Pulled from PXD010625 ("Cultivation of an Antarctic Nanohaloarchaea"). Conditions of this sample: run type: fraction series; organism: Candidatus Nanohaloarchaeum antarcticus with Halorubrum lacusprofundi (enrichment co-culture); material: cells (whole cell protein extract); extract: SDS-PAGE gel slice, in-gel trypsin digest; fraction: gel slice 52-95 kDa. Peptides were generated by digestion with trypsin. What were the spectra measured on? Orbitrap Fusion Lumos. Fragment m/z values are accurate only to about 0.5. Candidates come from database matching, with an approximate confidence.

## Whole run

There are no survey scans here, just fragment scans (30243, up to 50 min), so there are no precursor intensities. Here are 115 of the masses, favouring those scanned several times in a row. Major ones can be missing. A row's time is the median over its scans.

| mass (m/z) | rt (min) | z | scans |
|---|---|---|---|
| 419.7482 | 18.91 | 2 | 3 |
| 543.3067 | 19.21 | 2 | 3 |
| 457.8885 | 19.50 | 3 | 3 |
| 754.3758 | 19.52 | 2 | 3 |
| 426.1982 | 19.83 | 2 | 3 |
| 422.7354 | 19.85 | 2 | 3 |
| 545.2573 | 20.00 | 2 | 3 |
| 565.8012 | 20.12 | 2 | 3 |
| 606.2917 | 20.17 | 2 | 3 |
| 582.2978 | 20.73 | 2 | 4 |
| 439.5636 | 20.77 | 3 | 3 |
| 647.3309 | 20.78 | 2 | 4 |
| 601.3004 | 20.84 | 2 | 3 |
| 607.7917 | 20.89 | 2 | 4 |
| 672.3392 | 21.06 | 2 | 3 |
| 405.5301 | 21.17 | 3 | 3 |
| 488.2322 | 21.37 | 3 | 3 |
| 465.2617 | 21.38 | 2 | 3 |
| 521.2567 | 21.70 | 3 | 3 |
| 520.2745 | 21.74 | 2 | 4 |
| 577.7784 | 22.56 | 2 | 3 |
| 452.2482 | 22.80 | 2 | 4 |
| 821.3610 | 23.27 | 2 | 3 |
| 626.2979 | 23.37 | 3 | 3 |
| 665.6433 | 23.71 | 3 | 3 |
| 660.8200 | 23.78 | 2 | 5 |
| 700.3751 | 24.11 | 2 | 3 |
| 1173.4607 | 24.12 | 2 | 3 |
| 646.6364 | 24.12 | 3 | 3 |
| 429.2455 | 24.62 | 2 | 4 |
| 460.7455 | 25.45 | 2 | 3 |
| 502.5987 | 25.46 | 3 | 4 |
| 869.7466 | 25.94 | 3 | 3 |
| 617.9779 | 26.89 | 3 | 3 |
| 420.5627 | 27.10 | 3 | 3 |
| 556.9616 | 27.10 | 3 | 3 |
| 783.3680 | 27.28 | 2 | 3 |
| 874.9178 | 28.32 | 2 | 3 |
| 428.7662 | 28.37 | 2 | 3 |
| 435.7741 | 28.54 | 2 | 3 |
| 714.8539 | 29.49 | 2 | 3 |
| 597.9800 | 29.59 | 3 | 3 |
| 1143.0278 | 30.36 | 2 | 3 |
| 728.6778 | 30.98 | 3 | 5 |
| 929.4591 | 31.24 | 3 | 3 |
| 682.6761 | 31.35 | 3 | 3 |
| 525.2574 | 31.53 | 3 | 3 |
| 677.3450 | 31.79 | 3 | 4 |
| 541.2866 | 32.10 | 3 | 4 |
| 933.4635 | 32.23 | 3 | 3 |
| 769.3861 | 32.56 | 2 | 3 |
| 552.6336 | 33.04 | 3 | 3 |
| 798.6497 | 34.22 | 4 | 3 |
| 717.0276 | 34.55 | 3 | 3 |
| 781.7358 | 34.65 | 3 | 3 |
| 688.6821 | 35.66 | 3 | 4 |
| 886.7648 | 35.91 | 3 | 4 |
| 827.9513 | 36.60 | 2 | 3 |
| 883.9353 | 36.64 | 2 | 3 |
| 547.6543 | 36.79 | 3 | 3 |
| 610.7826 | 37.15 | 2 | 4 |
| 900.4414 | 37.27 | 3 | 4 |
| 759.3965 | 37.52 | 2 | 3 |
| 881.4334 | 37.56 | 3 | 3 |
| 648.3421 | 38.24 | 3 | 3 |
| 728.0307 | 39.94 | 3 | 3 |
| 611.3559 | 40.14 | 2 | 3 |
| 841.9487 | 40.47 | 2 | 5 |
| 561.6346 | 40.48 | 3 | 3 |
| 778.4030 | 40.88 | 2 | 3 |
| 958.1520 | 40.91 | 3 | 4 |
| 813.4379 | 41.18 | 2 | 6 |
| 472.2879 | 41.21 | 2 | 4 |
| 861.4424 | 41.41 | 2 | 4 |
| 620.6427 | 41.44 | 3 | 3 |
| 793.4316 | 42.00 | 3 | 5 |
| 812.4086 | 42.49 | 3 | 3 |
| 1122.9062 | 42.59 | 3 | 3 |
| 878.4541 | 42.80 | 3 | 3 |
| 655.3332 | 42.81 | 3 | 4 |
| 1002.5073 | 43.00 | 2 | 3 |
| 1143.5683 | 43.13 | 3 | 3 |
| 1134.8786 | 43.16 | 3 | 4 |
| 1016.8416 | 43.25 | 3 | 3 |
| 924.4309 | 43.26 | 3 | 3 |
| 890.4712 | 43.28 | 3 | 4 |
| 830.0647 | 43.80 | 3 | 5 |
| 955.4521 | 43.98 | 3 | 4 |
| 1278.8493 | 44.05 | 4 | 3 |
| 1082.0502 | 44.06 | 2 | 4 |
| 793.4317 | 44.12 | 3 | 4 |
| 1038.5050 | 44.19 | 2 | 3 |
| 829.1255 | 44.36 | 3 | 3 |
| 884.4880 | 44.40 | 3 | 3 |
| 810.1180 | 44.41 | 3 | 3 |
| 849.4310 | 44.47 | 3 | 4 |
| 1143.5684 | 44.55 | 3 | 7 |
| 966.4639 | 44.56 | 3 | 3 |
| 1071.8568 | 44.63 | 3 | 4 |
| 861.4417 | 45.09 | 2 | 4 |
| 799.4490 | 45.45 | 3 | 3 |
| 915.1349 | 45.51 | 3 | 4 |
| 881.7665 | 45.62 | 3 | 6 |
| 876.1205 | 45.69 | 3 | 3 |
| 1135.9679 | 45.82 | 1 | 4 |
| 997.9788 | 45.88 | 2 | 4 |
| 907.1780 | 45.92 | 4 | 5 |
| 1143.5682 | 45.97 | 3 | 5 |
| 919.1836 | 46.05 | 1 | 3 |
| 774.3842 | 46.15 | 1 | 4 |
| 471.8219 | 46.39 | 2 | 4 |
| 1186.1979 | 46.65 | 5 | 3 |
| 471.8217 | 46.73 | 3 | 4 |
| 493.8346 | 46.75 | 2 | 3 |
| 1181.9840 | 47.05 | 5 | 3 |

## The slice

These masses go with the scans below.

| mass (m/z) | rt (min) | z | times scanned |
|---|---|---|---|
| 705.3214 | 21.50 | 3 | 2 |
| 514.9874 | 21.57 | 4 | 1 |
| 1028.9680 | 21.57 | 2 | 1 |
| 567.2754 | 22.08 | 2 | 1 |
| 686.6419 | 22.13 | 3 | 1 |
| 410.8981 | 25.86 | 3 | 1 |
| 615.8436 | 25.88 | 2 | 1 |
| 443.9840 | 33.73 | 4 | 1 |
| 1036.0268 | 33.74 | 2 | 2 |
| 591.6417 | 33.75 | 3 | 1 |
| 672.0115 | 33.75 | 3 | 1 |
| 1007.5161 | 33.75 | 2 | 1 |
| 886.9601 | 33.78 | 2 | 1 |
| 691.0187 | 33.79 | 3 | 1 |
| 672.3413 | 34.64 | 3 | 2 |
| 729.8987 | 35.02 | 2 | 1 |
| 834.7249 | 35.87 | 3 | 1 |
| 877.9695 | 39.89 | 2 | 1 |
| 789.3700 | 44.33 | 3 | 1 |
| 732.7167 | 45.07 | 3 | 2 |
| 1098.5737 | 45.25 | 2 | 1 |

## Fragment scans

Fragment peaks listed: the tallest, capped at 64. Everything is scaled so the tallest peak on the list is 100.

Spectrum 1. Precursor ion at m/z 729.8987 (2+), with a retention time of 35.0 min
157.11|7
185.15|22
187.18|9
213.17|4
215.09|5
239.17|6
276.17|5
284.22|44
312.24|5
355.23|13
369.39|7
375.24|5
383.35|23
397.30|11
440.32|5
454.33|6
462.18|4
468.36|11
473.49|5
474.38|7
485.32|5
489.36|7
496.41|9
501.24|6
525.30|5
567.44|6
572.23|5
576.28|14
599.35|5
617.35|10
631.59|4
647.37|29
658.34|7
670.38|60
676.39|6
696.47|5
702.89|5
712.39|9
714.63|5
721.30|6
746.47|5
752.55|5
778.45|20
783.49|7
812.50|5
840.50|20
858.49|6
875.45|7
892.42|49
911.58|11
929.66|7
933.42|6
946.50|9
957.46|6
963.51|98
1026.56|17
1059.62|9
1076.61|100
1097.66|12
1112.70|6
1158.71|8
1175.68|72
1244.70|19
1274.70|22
Peak labels:
y2	276.17
y3	375.24
y4	489.36
y5	576.28
y6	647.37
y7	778.45
y8	892.42
y9	963.51
y10	1076.61
y11	1175.68
y12	1274.70
b2	185.15
b3	284.22
b4	383.35
b5	496.41
b6	567.44
b8	812.50
y8-NH3	875.45
y9-NH3	946.50
y10-NH3	1059.62
y11-NH3	1158.71
a2	157.11
a4	355.23
a5	468.36
Likeliest peptide: ALVVLANMASNVEK
Chance of being right: 90%
Not ruled out: none

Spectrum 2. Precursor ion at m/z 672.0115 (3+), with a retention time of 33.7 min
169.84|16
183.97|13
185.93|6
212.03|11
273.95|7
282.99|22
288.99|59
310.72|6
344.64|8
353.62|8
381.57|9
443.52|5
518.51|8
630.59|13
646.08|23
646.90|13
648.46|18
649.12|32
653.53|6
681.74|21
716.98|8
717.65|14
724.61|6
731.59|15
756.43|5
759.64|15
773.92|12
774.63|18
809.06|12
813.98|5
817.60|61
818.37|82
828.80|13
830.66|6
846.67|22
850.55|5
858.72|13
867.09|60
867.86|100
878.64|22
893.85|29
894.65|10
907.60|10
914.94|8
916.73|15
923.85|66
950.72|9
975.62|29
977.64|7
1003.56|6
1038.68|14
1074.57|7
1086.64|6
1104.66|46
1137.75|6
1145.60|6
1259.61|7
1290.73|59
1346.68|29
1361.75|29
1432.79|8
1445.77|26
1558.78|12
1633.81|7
Peak labels:
y4	518.51
y6	759.64
y7	846.67
y8	975.62
y9	1104.66
y10	1290.73
y10^2+	646.08
y11	1361.75
y11^2+	681.74
y12	1432.79
y12^2+	716.98
y13^2+	773.92
y14	1633.81
y14^2+	817.60
y15^2+	867.09
y16^2+	923.85
y17^3+	648.46
b7	653.53
b8	724.61
y9-H2O	1086.64
Likeliest peptide: APIVSNAAWEESLKDDIR
Chance of being right: 99%
Not ruled out: none

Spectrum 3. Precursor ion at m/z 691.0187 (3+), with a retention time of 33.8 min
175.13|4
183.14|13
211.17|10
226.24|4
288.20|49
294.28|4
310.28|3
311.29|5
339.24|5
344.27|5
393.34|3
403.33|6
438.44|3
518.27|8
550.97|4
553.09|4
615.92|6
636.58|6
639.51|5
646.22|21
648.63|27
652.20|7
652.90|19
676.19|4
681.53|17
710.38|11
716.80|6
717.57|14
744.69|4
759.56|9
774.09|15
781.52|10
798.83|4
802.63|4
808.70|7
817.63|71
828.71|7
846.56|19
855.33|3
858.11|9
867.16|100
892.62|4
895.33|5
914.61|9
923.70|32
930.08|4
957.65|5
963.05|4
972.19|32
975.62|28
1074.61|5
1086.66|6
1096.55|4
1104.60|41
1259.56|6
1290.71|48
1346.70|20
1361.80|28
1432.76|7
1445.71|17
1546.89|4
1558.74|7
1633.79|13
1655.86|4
Compared with scan 2, this peptide measures about 57.02 Da heavier. Recurring here: scan 2's y11^2+, y12, y12^2+, y13^2+, y14, y14^2+, y15^2+ and y16^2+. Shifted by that mass: that scan's b7 to 710.38, b8 to 781.52.
Peak labels:
y1	175.13
y2	288.20
y3	403.33
y4	518.27
y6	759.56
y7	846.56
y8	975.62
y9	1104.60
y9^2+	553.09
y10	1290.71
y10^2+	646.22
y11	1361.80
y11^2+	681.53
y12	1432.76
y12^2+	716.80
y13	1546.89
y13^2+	774.09
y14	1633.79
y14^2+	817.63
y15^2+	867.16
y16^2+	923.70
y17^2+	972.19
b2	226.24
b3	339.24
b4	438.44
b6	639.51
b7	710.38
b8	781.52
b10	1096.55
b16^2+	892.62
y8-H2O	957.65
y9-H2O	1086.66
y15-H2O^2+	858.11
y16-H2O^2+	914.61
y17-H2O^2+	963.05
a3	311.29
Likeliest peptide: [Carbamidomethyl]-APIVSNAAWEESLKDDIR
Chance of being right: 80%
Not ruled out: none

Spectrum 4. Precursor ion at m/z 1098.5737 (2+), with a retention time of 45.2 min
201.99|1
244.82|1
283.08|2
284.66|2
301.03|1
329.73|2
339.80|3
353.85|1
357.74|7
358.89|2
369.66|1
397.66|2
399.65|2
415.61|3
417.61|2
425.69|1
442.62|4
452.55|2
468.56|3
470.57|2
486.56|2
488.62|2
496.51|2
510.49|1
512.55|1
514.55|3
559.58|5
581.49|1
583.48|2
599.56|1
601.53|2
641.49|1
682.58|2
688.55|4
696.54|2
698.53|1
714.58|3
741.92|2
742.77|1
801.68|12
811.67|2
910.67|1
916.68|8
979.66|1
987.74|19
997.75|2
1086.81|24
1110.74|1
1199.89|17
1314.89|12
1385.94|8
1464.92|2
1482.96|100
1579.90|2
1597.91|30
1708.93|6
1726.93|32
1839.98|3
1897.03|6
Peak labels:
y4	488.62
y5	559.58
y6	688.55
y7	801.68
y8	916.68
y9	987.74
y10	1086.81
y11	1199.89
y12	1314.89
y13	1385.94
y14	1482.96
y15	1597.91
y16	1726.93
y18	1897.03
b6	599.56
b7	714.58
b10	997.75
b11	1110.74
y14-H2O	1464.92
y15-H2O	1579.90
b5-H2O	452.55
b6-H2O	581.49
b7-H2O	696.54
b10-H2O	979.66
a5	442.62
Likeliest peptide: LSVGIEDPADIVADLEAAIER
Chance of being right: 99%
Not ruled out: none

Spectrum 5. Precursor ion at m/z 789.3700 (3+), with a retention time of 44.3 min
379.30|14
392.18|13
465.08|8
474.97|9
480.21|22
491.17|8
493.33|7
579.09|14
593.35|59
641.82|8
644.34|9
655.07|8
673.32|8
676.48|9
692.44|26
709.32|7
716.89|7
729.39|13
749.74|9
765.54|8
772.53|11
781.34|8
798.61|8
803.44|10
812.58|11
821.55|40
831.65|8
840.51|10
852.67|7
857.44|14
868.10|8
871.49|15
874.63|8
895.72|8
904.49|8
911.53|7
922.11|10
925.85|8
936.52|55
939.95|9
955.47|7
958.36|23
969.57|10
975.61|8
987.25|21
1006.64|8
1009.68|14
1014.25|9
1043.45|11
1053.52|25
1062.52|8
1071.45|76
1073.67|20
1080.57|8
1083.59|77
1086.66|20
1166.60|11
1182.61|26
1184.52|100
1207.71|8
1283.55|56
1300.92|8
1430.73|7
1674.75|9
Peak labels:
y3	379.30
y4	480.21
y5	593.35
y6	692.44
y7	821.55
y8	936.52
y9	1083.59
y10	1182.61
y15^2+	874.63
b8	958.36
b9	1071.45
b10	1184.52
b11	1283.55
b12	1430.73
b14	1674.75
y7-H2O	803.44
b9-H2O	1053.52
b18-H2O^2+	1014.25
a9	1043.45
Likeliest peptide: DLC[Carbamidomethyl]DDHDSLLVFDEVITGFR
Chance of being right: 99%
Not ruled out: none

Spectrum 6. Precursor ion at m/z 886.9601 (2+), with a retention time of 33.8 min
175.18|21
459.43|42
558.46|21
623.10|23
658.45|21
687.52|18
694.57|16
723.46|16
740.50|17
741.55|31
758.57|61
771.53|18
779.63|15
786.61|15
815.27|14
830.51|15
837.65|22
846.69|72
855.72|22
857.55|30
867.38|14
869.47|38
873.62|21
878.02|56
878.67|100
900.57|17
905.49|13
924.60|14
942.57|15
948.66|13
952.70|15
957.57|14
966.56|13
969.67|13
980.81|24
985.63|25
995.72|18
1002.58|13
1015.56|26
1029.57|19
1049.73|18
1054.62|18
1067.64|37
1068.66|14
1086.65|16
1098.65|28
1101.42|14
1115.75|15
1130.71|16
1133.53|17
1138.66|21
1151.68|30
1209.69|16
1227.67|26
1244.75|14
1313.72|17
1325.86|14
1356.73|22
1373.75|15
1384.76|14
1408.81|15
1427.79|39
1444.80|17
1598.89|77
Peak labels:
y1	175.18
y3	459.43
y5	687.52
y6	758.57
y7	873.62
y8	1002.58
y9	1115.75
y9^2+	558.46
y10	1244.75
y10^2+	623.10
y11	1373.75
y12	1444.80
y13^2+	779.63
y14^2+	815.27
b7	658.45
b8	771.53
b9	900.57
b10	1015.56
b11	1086.65
b15	1598.89
y6-H2O	740.50
y6-NH3	741.55
y8-NH3	985.63
y9-NH3	1098.65
y10-NH3	1227.67
y11-NH3	1356.73
y12-NH3	1427.79
parent-H2O^2+	878.02
Likeliest peptide: GSAIAEELEDAIDRKR
Chance of being right: 99%
Not ruled out: none

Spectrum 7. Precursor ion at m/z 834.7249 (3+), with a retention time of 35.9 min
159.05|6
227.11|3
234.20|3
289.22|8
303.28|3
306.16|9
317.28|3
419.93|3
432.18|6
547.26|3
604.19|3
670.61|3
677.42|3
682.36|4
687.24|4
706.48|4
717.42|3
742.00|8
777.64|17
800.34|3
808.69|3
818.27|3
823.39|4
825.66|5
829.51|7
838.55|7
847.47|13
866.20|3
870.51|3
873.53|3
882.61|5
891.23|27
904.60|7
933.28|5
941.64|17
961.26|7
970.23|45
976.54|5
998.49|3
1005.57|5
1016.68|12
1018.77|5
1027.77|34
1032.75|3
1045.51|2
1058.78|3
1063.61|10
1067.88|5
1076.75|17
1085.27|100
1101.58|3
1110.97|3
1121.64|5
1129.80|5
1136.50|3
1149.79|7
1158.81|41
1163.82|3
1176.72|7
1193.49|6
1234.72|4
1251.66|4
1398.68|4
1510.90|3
Peak labels:
y2	303.28
y3	432.18
y5	682.36
y6	838.55
y6^2+	419.93
y11^2+	706.48
y12^2+	742.00
y13^2+	777.64
y15^2+	891.23
y16^2+	941.64
y17^2+	970.23
y18^2+	1027.77
y19^2+	1085.27
y20^2+	1158.81
a2	306.16
Likeliest peptide: WFDDGTLNAAANC[Carbamidomethyl]IDRHLEQR
Chance of being right: 99%
Not ruled out: none

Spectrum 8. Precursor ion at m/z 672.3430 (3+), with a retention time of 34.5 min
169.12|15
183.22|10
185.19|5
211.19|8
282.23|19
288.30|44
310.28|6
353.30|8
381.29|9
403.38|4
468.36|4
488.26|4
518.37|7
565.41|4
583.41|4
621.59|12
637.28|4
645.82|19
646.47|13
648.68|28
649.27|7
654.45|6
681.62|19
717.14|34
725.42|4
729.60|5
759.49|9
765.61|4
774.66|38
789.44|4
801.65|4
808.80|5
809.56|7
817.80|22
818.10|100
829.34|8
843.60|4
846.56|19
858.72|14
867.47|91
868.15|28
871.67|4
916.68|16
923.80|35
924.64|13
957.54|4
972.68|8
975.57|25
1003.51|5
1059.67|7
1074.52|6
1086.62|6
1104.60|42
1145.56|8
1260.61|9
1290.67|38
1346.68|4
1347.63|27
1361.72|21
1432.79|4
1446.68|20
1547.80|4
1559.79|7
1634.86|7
Relative to scan 2, the neutral mass is about 0.99 Da heavier. Shared peaks include that scan's y11, y11^2+, y12, y12^2+, y14^2+, y15^2+, y16^2+ and y17^3+.
Peak labels:
y2	288.30
y3	403.38
y4	518.37
y5	646.47
y6	759.49
y7	846.56
y8	975.57
y8^2+	488.26
y9	1104.60
y10	1290.67
y10^2+	645.82
y11	1361.72
y11^2+	681.62
y12	1432.79
y12^2+	717.14
y13	1547.80
y13^2+	774.66
y14	1634.86
y14^2+	818.10
y15^2+	867.47
y16^2+	923.80
y17^2+	972.68
y17^3+	648.68
b2	169.12
b3	282.23
b4	381.29
b5	468.36
b6	583.41
b7	654.45
b8	725.42
y8-H2O	957.54
y9-H2O	1086.62
y13-H2O^2+	765.61
y15-H2O^2+	858.72
b6-H2O	565.41
a4	353.30
Likeliest peptide: APIVSN[Deamidated]AAWEESLKDDIR
Chance of being right: 98%
Not ruled out: none

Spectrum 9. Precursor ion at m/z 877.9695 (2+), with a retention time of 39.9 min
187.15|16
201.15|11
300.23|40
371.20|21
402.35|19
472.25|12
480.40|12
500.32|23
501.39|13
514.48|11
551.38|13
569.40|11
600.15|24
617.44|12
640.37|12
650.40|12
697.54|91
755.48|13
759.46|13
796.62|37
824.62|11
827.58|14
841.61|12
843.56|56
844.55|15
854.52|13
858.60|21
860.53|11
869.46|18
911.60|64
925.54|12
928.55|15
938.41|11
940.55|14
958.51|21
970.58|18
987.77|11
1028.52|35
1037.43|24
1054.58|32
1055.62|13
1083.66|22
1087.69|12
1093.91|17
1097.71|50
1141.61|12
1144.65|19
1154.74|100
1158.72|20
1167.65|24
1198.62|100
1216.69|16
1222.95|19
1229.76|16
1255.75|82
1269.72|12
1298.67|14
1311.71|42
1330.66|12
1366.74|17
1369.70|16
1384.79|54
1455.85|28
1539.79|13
Peak labels:
y4	402.35
y5	501.39
y7	697.54
y8	796.62
y9	911.60
y10	1097.71
y11	1154.74
y12	1255.75
y13	1384.79
y14	1455.85
b2	187.15
b3	300.23
b4	371.20
b5	500.32
y2-NH3	201.15
b7-H2O	640.37
a5	472.25
Likeliest peptide: DALAETGWDVPVVALAK
Chance of being right: 99%
Not ruled out: none

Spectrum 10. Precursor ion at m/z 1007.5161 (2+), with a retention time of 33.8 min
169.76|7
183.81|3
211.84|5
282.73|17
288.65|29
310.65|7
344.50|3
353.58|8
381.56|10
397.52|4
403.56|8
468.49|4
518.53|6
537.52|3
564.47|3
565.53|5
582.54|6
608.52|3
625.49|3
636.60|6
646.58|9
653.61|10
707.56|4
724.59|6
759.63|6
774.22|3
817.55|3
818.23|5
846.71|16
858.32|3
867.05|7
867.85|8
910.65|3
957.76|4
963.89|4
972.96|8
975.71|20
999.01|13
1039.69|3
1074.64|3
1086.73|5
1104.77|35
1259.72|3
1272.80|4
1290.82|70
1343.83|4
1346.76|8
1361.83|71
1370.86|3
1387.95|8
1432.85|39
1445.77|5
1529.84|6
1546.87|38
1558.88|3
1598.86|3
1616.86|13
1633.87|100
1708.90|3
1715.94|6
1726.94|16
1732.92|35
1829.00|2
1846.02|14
Same neutral mass as scan 2, at another charge and at about the same time. The peaks in common include scan 2's y9, y10, y11, y12, y13^2+, y14, y14^2+ and y15^2+.
Peak labels:
y2	288.65
y3	403.56
y4	518.53
y5	646.58
y6	759.63
y7	846.71
y8	975.71
y9	1104.77
y10	1290.82
y11	1361.83
y12	1432.85
y13	1546.87
y13^2+	774.22
y14	1633.87
y14^2+	817.55
y15	1732.92
y15^2+	867.05
y16	1846.02
b4	381.56
b5	468.49
b6	582.54
b7	653.61
b8	724.59
b9	910.65
b10	1039.69
b16	1726.94
y8-H2O	957.76
y9-H2O	1086.73
y10-H2O	1272.80
y11-H2O	1343.83
y13-NH3	1529.84
y14-NH3	1616.86
y15-NH3	1715.94
y16-NH3	1829.00
b6-H2O	564.47
b6-NH3	565.53
b7-NH3	636.60
b8-NH3	707.56
b16-H2O	1708.90
a4	353.58
a7	625.49
Likeliest peptide: APIVSNAAWEESLKDDIR
Chance of being right: 99%
Not ruled out: none

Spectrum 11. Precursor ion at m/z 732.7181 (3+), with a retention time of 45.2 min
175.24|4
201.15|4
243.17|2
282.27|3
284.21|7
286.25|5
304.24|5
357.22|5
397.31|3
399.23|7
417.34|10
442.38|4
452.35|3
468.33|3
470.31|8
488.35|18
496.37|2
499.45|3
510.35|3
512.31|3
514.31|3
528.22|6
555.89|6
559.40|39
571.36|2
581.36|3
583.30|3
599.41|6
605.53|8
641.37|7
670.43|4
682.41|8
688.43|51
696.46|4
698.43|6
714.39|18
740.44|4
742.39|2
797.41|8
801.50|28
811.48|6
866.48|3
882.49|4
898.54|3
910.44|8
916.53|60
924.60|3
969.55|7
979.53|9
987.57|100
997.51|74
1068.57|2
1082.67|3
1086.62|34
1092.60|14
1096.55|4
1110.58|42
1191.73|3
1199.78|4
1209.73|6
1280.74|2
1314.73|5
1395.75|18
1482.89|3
The same neutral mass as scan 4, in a different charge state and at about the same time. Recurring here: that scan's y6, y7, y8, y9, y10, y11, y12 and y14.
Peak labels:
y1	175.24
y2	304.24
y3	417.34
y4	488.35
y5	559.40
y6	688.43
y7	801.50
y8	916.53
y9	987.57
y10	1086.62
y11	1199.78
y12	1314.73
y14	1482.89
b2	201.15
b4	357.22
b5	470.31
b6	599.41
b7	714.39
b8	811.48
b9	882.49
b10	997.51
b10^2+	499.45
b11	1110.58
b11^2+	555.89
b12	1209.73
b12^2+	605.53
b13	1280.74
b14	1395.75
b14^2+	698.43
y2-H2O	286.25
y3-H2O	399.23
y6-H2O	670.43
y8-H2O	898.54
b3-H2O	282.27
b5-H2O	452.35
b6-H2O	581.36
b7-H2O	696.46
b10-H2O	979.53
b11-H2O	1092.60
b12-H2O	1191.73
a6	571.36
Likeliest peptide: LSVGIEDPADIVADLEAAIER
Chance of being right: 99%
Not ruled out: none

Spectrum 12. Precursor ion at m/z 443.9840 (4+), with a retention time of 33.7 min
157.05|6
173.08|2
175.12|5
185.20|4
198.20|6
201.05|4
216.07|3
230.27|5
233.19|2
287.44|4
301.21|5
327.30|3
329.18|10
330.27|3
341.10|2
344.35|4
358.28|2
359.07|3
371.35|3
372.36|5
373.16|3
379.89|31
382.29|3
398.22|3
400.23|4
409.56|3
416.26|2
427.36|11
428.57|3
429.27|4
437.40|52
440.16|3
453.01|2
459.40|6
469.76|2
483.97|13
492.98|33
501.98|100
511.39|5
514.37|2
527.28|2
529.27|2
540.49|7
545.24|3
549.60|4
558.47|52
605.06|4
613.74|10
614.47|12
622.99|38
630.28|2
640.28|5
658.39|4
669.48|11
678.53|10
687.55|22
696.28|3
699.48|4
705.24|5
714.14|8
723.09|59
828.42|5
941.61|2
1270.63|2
The same neutral mass as scan 6, in a different charge state and at about the same time. The peaks in common include scan 6's b7, y1, y3, y9^2+ and y10^2+.
Peak labels:
y1	175.12
y3	459.40
y5^2+	344.35
y6^2+	379.89
y7^2+	437.40
y8^2+	501.98
y9^2+	558.47
y10^2+	622.99
y12^2+	723.09
b3	216.07
b4	329.18
b5	400.23
b6	529.27
b7	658.39
y5-H2O	669.48
y8-H2O^2+	492.98
y10-H2O^2+	613.74
y11-H2O^2+	678.53
y12-H2O^2+	714.14
b3-H2O	198.20
b5-H2O	382.29
b7-H2O	640.28
y5 or y11^2+	687.55
Likeliest peptide: GSAIAEELEDAIDRKR
Chance of being right: 99%
Not ruled out: none

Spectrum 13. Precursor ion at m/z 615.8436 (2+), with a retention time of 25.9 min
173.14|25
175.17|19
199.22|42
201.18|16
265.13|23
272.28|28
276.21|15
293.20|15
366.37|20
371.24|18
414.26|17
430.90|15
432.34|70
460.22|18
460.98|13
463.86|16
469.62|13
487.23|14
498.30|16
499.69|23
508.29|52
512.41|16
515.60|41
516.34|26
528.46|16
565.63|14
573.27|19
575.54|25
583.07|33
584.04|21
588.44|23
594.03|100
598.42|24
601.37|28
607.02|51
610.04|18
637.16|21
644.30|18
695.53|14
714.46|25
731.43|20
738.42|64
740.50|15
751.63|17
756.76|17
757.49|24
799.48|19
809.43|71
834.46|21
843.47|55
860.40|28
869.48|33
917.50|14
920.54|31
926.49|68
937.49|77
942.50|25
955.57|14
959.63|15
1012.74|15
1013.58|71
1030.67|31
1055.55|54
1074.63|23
Peak labels:
y1	175.17
y2	276.21
y3	432.34
y6	731.43
y6^2+	366.37
y7	860.40
y7^2+	430.90
y8	959.63
y9	1030.67
y10^2+	565.63
b2	201.18
b3	272.28
b4	371.24
b8	799.48
b9	955.57
y3-H2O	414.26
y5-NH3	601.37
y6-NH3	714.46
b9-H2O	937.49
a2	173.14
parent-H2O^2+	607.02
Likeliest peptide: TVAVELADRTR
Chance of being right: 99%
Not ruled out: none

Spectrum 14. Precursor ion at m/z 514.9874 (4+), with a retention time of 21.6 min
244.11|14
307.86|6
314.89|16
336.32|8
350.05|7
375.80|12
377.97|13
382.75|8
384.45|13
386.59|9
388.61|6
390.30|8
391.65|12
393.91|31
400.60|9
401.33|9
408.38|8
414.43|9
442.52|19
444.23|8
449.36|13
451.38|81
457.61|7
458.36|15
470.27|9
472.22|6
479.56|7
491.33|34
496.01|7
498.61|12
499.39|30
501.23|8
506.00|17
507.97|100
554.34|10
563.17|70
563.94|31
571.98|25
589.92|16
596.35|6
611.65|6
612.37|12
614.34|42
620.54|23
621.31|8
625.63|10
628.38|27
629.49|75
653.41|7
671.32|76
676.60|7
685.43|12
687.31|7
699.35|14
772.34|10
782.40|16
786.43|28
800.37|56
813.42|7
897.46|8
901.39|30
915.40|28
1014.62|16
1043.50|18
Peak labels:
y3	390.30
y4	491.33
y5	628.38
y5^2+	314.89
y6	699.35
y7	786.43
y7^2+	393.91
y8	901.39
y8^2+	451.38
y9	1014.62
y9^2+	507.97
y10^2+	571.98
y11^2+	629.49
b4	499.39
b5	614.34
b5^2+	307.86
b6	671.32
b6^2+	336.32
b7	800.37
b8	915.40
b8^2+	458.36
b9	1043.50
b5-H2O	596.35
b6-H2O	653.41
b7-H2O	782.40
b8-H2O	897.46
Likeliest peptide: LRNDDGEDQLDSAHTTNR
Chance of being right: 99%
Not ruled out: none

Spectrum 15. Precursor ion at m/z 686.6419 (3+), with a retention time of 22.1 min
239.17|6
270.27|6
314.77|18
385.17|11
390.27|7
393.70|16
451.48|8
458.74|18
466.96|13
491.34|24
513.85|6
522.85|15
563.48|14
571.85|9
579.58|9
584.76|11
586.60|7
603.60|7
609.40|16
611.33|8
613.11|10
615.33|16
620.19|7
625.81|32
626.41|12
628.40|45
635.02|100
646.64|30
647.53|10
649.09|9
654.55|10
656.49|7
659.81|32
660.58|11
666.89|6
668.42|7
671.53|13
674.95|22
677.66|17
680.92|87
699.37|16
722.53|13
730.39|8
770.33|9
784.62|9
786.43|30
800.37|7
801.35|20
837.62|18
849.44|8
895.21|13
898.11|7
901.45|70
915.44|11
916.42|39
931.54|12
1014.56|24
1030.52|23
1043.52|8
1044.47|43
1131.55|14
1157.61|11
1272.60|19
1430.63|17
Relative to scan 14, the neutral mass is about 0.98 Da heavier. Shared peaks include that scan's y5^2+, y6, y7, y7^2+, y8, y8^2+, y9 and y10^2+.
Peak labels:
y3	390.27
y4	491.34
y5	628.40
y5^2+	314.77
y6	699.37
y7	786.43
y7^2+	393.70
y8	901.45
y8^2+	451.48
y9	1014.56
y10^2+	571.85
y13^2+	722.53
y15^2+	837.62
y16^2+	895.21
y17^3+	649.09
b2	270.27
b3	385.17
b5	615.33
b7	801.35
b8	916.42
b8^2+	458.74
b9	1044.47
b9^2+	522.85
b10	1157.61
b10^2+	579.58
b11	1272.60
b13	1430.63
b14^2+	784.62
y5-NH3	611.33
y11-H2O^2+	620.19
b9-H2O^2+	513.85
b12-H2O^2+	671.53
Likeliest peptide: LRN[Deamidated]DDGEDQLDSAHTTNR
Chance of being right: 98%
Not ruled out: none

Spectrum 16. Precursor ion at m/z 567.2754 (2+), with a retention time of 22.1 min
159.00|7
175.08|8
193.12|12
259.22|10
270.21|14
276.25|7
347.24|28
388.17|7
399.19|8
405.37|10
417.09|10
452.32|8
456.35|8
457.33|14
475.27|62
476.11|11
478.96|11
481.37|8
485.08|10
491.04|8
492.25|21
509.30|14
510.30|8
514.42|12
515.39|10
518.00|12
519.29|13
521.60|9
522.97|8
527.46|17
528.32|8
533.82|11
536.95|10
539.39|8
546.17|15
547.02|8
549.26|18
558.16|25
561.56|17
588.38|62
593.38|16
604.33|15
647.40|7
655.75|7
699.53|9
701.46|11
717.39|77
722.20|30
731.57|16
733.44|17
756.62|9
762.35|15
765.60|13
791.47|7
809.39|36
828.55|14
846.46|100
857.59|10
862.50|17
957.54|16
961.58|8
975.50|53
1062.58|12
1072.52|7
Peak labels:
y1	175.08
y2	276.25
y3	347.24
y4	475.27
y5	588.38
y6	717.39
y7	846.46
y8	975.50
y9	1062.58
b2	159.00
b4	417.09
b5	546.17
y9-H2O^2+	522.97
b3-H2O	270.21
b4-H2O	399.19
parent-H2O^2+	558.16
y4 isotope	476.11
Likeliest peptide: ASEEEIQATR
Chance of being right: 99%
Not ruled out: none

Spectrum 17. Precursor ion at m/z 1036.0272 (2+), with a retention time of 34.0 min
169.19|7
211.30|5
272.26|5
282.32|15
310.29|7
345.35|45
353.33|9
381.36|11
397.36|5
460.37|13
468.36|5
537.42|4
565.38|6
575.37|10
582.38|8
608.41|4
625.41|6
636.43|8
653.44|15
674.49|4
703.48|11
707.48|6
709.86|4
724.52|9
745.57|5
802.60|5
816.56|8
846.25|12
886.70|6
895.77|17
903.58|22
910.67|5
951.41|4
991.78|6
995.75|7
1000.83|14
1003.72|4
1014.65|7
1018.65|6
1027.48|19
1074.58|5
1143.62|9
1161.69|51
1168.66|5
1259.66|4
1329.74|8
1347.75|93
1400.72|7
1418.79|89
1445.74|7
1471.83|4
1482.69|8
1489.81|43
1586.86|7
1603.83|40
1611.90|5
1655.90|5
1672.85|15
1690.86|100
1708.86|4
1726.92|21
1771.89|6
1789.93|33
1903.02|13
Peak labels: no ion series assigned
Likeliest peptide: no reliable match

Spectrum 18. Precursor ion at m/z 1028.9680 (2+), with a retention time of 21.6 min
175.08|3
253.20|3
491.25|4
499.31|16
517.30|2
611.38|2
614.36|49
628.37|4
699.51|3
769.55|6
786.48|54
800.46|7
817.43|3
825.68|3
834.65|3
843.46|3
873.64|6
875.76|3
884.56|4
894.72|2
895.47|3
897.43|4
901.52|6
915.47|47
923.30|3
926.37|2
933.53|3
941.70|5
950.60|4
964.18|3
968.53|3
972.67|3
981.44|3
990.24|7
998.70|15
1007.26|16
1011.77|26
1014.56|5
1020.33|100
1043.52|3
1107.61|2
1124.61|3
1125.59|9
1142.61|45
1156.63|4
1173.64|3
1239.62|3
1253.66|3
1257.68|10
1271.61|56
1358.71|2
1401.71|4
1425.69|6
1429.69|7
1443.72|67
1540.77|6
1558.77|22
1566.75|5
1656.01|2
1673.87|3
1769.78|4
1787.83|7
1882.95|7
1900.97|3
The same neutral mass as scan 14, at another charge and at about the same time. The peaks in common include scan 14's b8, b9, y4, y5, y6, y7, y8 and y9.
Peak labels:
y1	175.08
y4	491.25
y5	628.37
y6	699.51
y7	786.48
y8	901.52
y9	1014.56
y10	1142.61
y11	1257.68
y13	1443.72
y14	1558.77
y15	1673.87
y16	1787.83
y17^2+	972.67
b4	499.31
b5	614.36
b7	800.46
b8	915.47
b9	1043.52
b10	1156.63
b11	1271.61
b12	1358.71
b13	1429.69
b14	1566.75
b17	1882.95
y5-NH3	611.38
y8-NH3	884.56
y10-H2O	1124.61
y10-NH3	1125.59
y11-H2O	1239.62
y13-H2O	1425.69
y14-H2O	1540.77
y16-H2O	1769.78
b2-NH3	253.20
b8-H2O	897.43
b11-H2O	1253.66
a13	1401.71
parent-H2O^2+	1020.33
Likeliest peptide: LRNDDGEDQLDSAHTTNR
Chance of being right: 99%
Not ruled out: none

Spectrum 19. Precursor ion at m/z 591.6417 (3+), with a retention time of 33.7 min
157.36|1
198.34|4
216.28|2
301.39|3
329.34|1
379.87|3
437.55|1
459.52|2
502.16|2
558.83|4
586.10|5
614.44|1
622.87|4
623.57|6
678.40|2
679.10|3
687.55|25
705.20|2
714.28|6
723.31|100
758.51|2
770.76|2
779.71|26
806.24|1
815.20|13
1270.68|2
The same neutral mass as scan 6, in a different charge state and at about the same time. The peaks in common include scan 6's y3, y6, y10^2+, y13^2+ and y14^2+.
Peak labels:
y3	459.52
y6	758.51
y6^2+	379.87
y10^2+	622.87
y12^2+	723.31
y13^2+	779.71
y14^2+	815.20
b3	216.28
b4	329.34
y13-H2O^2+	770.76
b3-H2O	198.34
a4	301.39
y5 or y11^2+	687.55
parent-H2O^3+	586.10
Likeliest peptide: GSAIAEELEDAIDRKR
Chance of being right: 99%
Not ruled out: none

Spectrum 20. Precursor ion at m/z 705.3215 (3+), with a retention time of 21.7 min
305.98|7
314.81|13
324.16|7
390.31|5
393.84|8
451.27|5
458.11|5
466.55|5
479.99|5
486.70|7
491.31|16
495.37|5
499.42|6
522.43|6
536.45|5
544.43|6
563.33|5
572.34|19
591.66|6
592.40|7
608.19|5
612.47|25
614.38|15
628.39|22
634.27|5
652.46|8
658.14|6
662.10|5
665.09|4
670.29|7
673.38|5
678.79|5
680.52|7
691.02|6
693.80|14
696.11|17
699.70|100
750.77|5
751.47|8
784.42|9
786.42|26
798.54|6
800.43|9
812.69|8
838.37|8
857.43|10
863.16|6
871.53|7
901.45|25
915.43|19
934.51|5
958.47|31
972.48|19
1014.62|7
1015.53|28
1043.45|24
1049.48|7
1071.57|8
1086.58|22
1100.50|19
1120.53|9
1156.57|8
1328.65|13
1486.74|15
Compared with scan 18, this peptide measures about 57.02 Da heavier. The peaks in common include scan 18's b5, b7, b8, b9, b10, y4, y5 and y7. Moved by the same mass: scan 18's b11 to 1328.65, b13 to 1486.74, y8 to 958.47, y9 to 1071.57.
Peak labels:
y3	390.31
y4	491.31
y5	628.39
y5^2+	314.81
y7	786.42
y7^2+	393.84
y8	958.47
y8^2+	479.99
y9	1071.57
y9^2+	536.45
y11^2+	658.14
b4	499.42
b5	614.38
b7	800.43
b8	915.43
b9	1043.45
b9^2+	522.43
b10	1156.57
b11	1328.65
b11^2+	665.09
b13	1486.74
b15^2+	863.16
a9	1015.53
parent-H2O^3+	699.70
Likeliest peptide: LRNDDGEDQLD[Carbamidomethyl]SAHTTNR
Chance of being right: 80%
Not ruled out: LRNDDGED[Carbamidomethyl]QLDSAHTTNR (prob. 5%)
Too few site-determining ions to place the modification firmly.

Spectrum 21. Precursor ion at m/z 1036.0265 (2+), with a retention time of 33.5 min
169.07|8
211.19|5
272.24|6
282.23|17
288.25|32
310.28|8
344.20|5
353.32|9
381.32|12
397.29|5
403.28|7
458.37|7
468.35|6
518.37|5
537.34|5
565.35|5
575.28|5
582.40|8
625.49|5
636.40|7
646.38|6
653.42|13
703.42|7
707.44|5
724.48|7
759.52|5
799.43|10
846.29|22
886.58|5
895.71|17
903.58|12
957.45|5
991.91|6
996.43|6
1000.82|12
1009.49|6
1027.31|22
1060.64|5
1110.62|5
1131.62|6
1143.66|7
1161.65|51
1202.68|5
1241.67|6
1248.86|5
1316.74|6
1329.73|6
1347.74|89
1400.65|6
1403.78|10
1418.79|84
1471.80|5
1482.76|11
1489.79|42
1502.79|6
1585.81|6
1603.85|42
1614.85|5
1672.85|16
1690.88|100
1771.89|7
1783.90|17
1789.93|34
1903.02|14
Peak labels:
y2	288.25
y3	403.28
y4	575.28
y5	703.42
y7	903.58
y9	1161.65
y10	1347.74
y11	1418.79
y12	1489.79
y13	1603.85
y14	1690.88
y14^2+	846.29
y15	1789.93
y15^2+	895.71
y16	1903.02
y17^2+	1000.82
b2	169.07
b3	282.23
b4	381.32
b5	468.35
b6	582.40
b7	653.42
b8	724.48
b16	1783.90
y6-NH3	799.43
y9-H2O	1143.66
y10-H2O	1329.73
y11-H2O	1400.65
y12-H2O	1471.80
y13-H2O	1585.81
y14-H2O	1672.85
y15-H2O	1771.89
b6-NH3	565.35
b7-NH3	636.40
b8-NH3	707.44
a4	353.32
a7	625.49
parent-H2O^2+	1027.31
Likeliest peptide: APIVSNAAWEESLKD[Carbamidomethyl]DIR
Chance of being right: 40%
Not ruled out: APIVSNAAWE[Carbamidomethyl]ESLKDDIR (prob. 15%); APIVSNAAWEESLK[Carbamidomethyl]DDIR (prob. 10%)
Too few site-determining ions to place the modification firmly.

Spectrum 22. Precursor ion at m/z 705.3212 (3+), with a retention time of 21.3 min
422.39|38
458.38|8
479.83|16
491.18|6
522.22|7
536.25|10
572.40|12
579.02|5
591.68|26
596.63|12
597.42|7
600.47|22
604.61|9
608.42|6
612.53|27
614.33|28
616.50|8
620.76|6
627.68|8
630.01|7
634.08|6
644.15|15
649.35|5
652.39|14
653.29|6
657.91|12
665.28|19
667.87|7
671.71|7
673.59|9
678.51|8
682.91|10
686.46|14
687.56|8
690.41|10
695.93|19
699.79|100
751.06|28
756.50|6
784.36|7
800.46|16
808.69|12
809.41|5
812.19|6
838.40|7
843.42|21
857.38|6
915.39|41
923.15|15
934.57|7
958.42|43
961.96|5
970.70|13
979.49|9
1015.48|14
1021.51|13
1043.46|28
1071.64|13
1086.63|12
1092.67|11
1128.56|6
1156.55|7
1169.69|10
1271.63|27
Relative to scan 18, the neutral mass is about 57.02 Da heavier. Recurring here: that scan's b5, b7, b8, b9, b10, b11 and y4. Shifted by that mass: that scan's y6 to 756.50, y7 to 843.42, y8 to 958.42, y9 to 1071.64.
Peak labels:
y4	491.18
y6	756.50
y7	843.42
y7^2+	422.39
y8	958.42
y8^2+	479.83
y9	1071.64
y9^2+	536.25
y10^2+	600.47
y11^2+	657.91
y13^2+	751.06
y14^2+	808.69
y16^2+	923.15
b5	614.33
b7	800.46
b8	915.39
b8^2+	458.38
b9	1043.46
b9^2+	522.22
b10	1156.55
b10^2+	579.02
b11	1271.63
b17^2+	970.70
Likeliest peptide: LRNDDGEDQLDSAH[Carbamidomethyl]TTNR
Chance of being right: 70%
Not ruled out: none

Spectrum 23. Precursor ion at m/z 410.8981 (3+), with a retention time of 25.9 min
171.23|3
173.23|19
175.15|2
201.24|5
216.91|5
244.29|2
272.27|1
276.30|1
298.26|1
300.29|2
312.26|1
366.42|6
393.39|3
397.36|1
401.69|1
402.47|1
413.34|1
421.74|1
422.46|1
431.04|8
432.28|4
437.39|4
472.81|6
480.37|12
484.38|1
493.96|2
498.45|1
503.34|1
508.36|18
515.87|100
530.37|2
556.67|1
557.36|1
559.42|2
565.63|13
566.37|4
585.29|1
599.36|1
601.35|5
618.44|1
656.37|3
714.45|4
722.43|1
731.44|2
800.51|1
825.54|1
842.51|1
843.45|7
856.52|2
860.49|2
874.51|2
The same neutral mass as scan 13, at another charge and at about the same time. Shared peaks include that scan's b2, y6^2+, y7^2+ and y10^2+.
Peak labels:
y3^2+	216.91
y6^2+	366.42
y7^2+	431.04
y8^2+	480.37
y9^2+	515.87
y10^2+	565.63
b2	201.24
y4-NH3	530.37
y5-NH3	601.35
y6-NH3	714.45
y7-NH3	843.45
a2	173.23
Likeliest peptide: TVAVELADRTR
Chance of being right: 99%
Not ruled out: none

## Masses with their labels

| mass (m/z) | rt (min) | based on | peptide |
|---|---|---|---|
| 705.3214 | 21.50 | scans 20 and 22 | LRNDDGEDQLD[Carbamidomethyl]SAHTTNR (site uncertain) |
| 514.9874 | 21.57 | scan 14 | LRNDDGEDQLDSAHTTNR |
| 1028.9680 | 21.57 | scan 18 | LRNDDGEDQLDSAHTTNR |
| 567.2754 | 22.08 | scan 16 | ASEEEIQATR |
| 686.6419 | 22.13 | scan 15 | LRN[Deamidated]DDGEDQLDSAHTTNR |
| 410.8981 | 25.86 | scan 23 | TVAVELADRTR |
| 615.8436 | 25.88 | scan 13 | TVAVELADRTR |
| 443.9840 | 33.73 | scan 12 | GSAIAEELEDAIDRKR |
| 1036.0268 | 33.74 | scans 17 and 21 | APIVSNAAWEESLKD[Carbamidomethyl]DIR (only a guess) |
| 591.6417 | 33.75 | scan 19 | GSAIAEELEDAIDRKR |
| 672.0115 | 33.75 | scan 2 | APIVSNAAWEESLKDDIR |
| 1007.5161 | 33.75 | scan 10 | APIVSNAAWEESLKDDIR |
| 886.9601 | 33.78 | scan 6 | GSAIAEELEDAIDRKR |
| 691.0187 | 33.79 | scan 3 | [Carbamidomethyl]-APIVSNAAWEESLKDDIR (uncertain) |
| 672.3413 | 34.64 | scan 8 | APIVSN[Deamidated]AAWEESLKDDIR |
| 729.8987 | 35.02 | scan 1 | ALVVLANMASNVEK |
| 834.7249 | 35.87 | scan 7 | WFDDGTLNAAANC[Carbamidomethyl]IDRHLEQR |
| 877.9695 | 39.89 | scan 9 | DALAETGWDVPVVALAK |
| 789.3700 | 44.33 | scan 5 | DLC[Carbamidomethyl]DDHDSLLVFDEVITGFR |
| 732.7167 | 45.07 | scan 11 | LSVGIEDPADIVADLEAAIER |
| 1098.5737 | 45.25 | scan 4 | LSVGIEDPADIVADLEAAIER |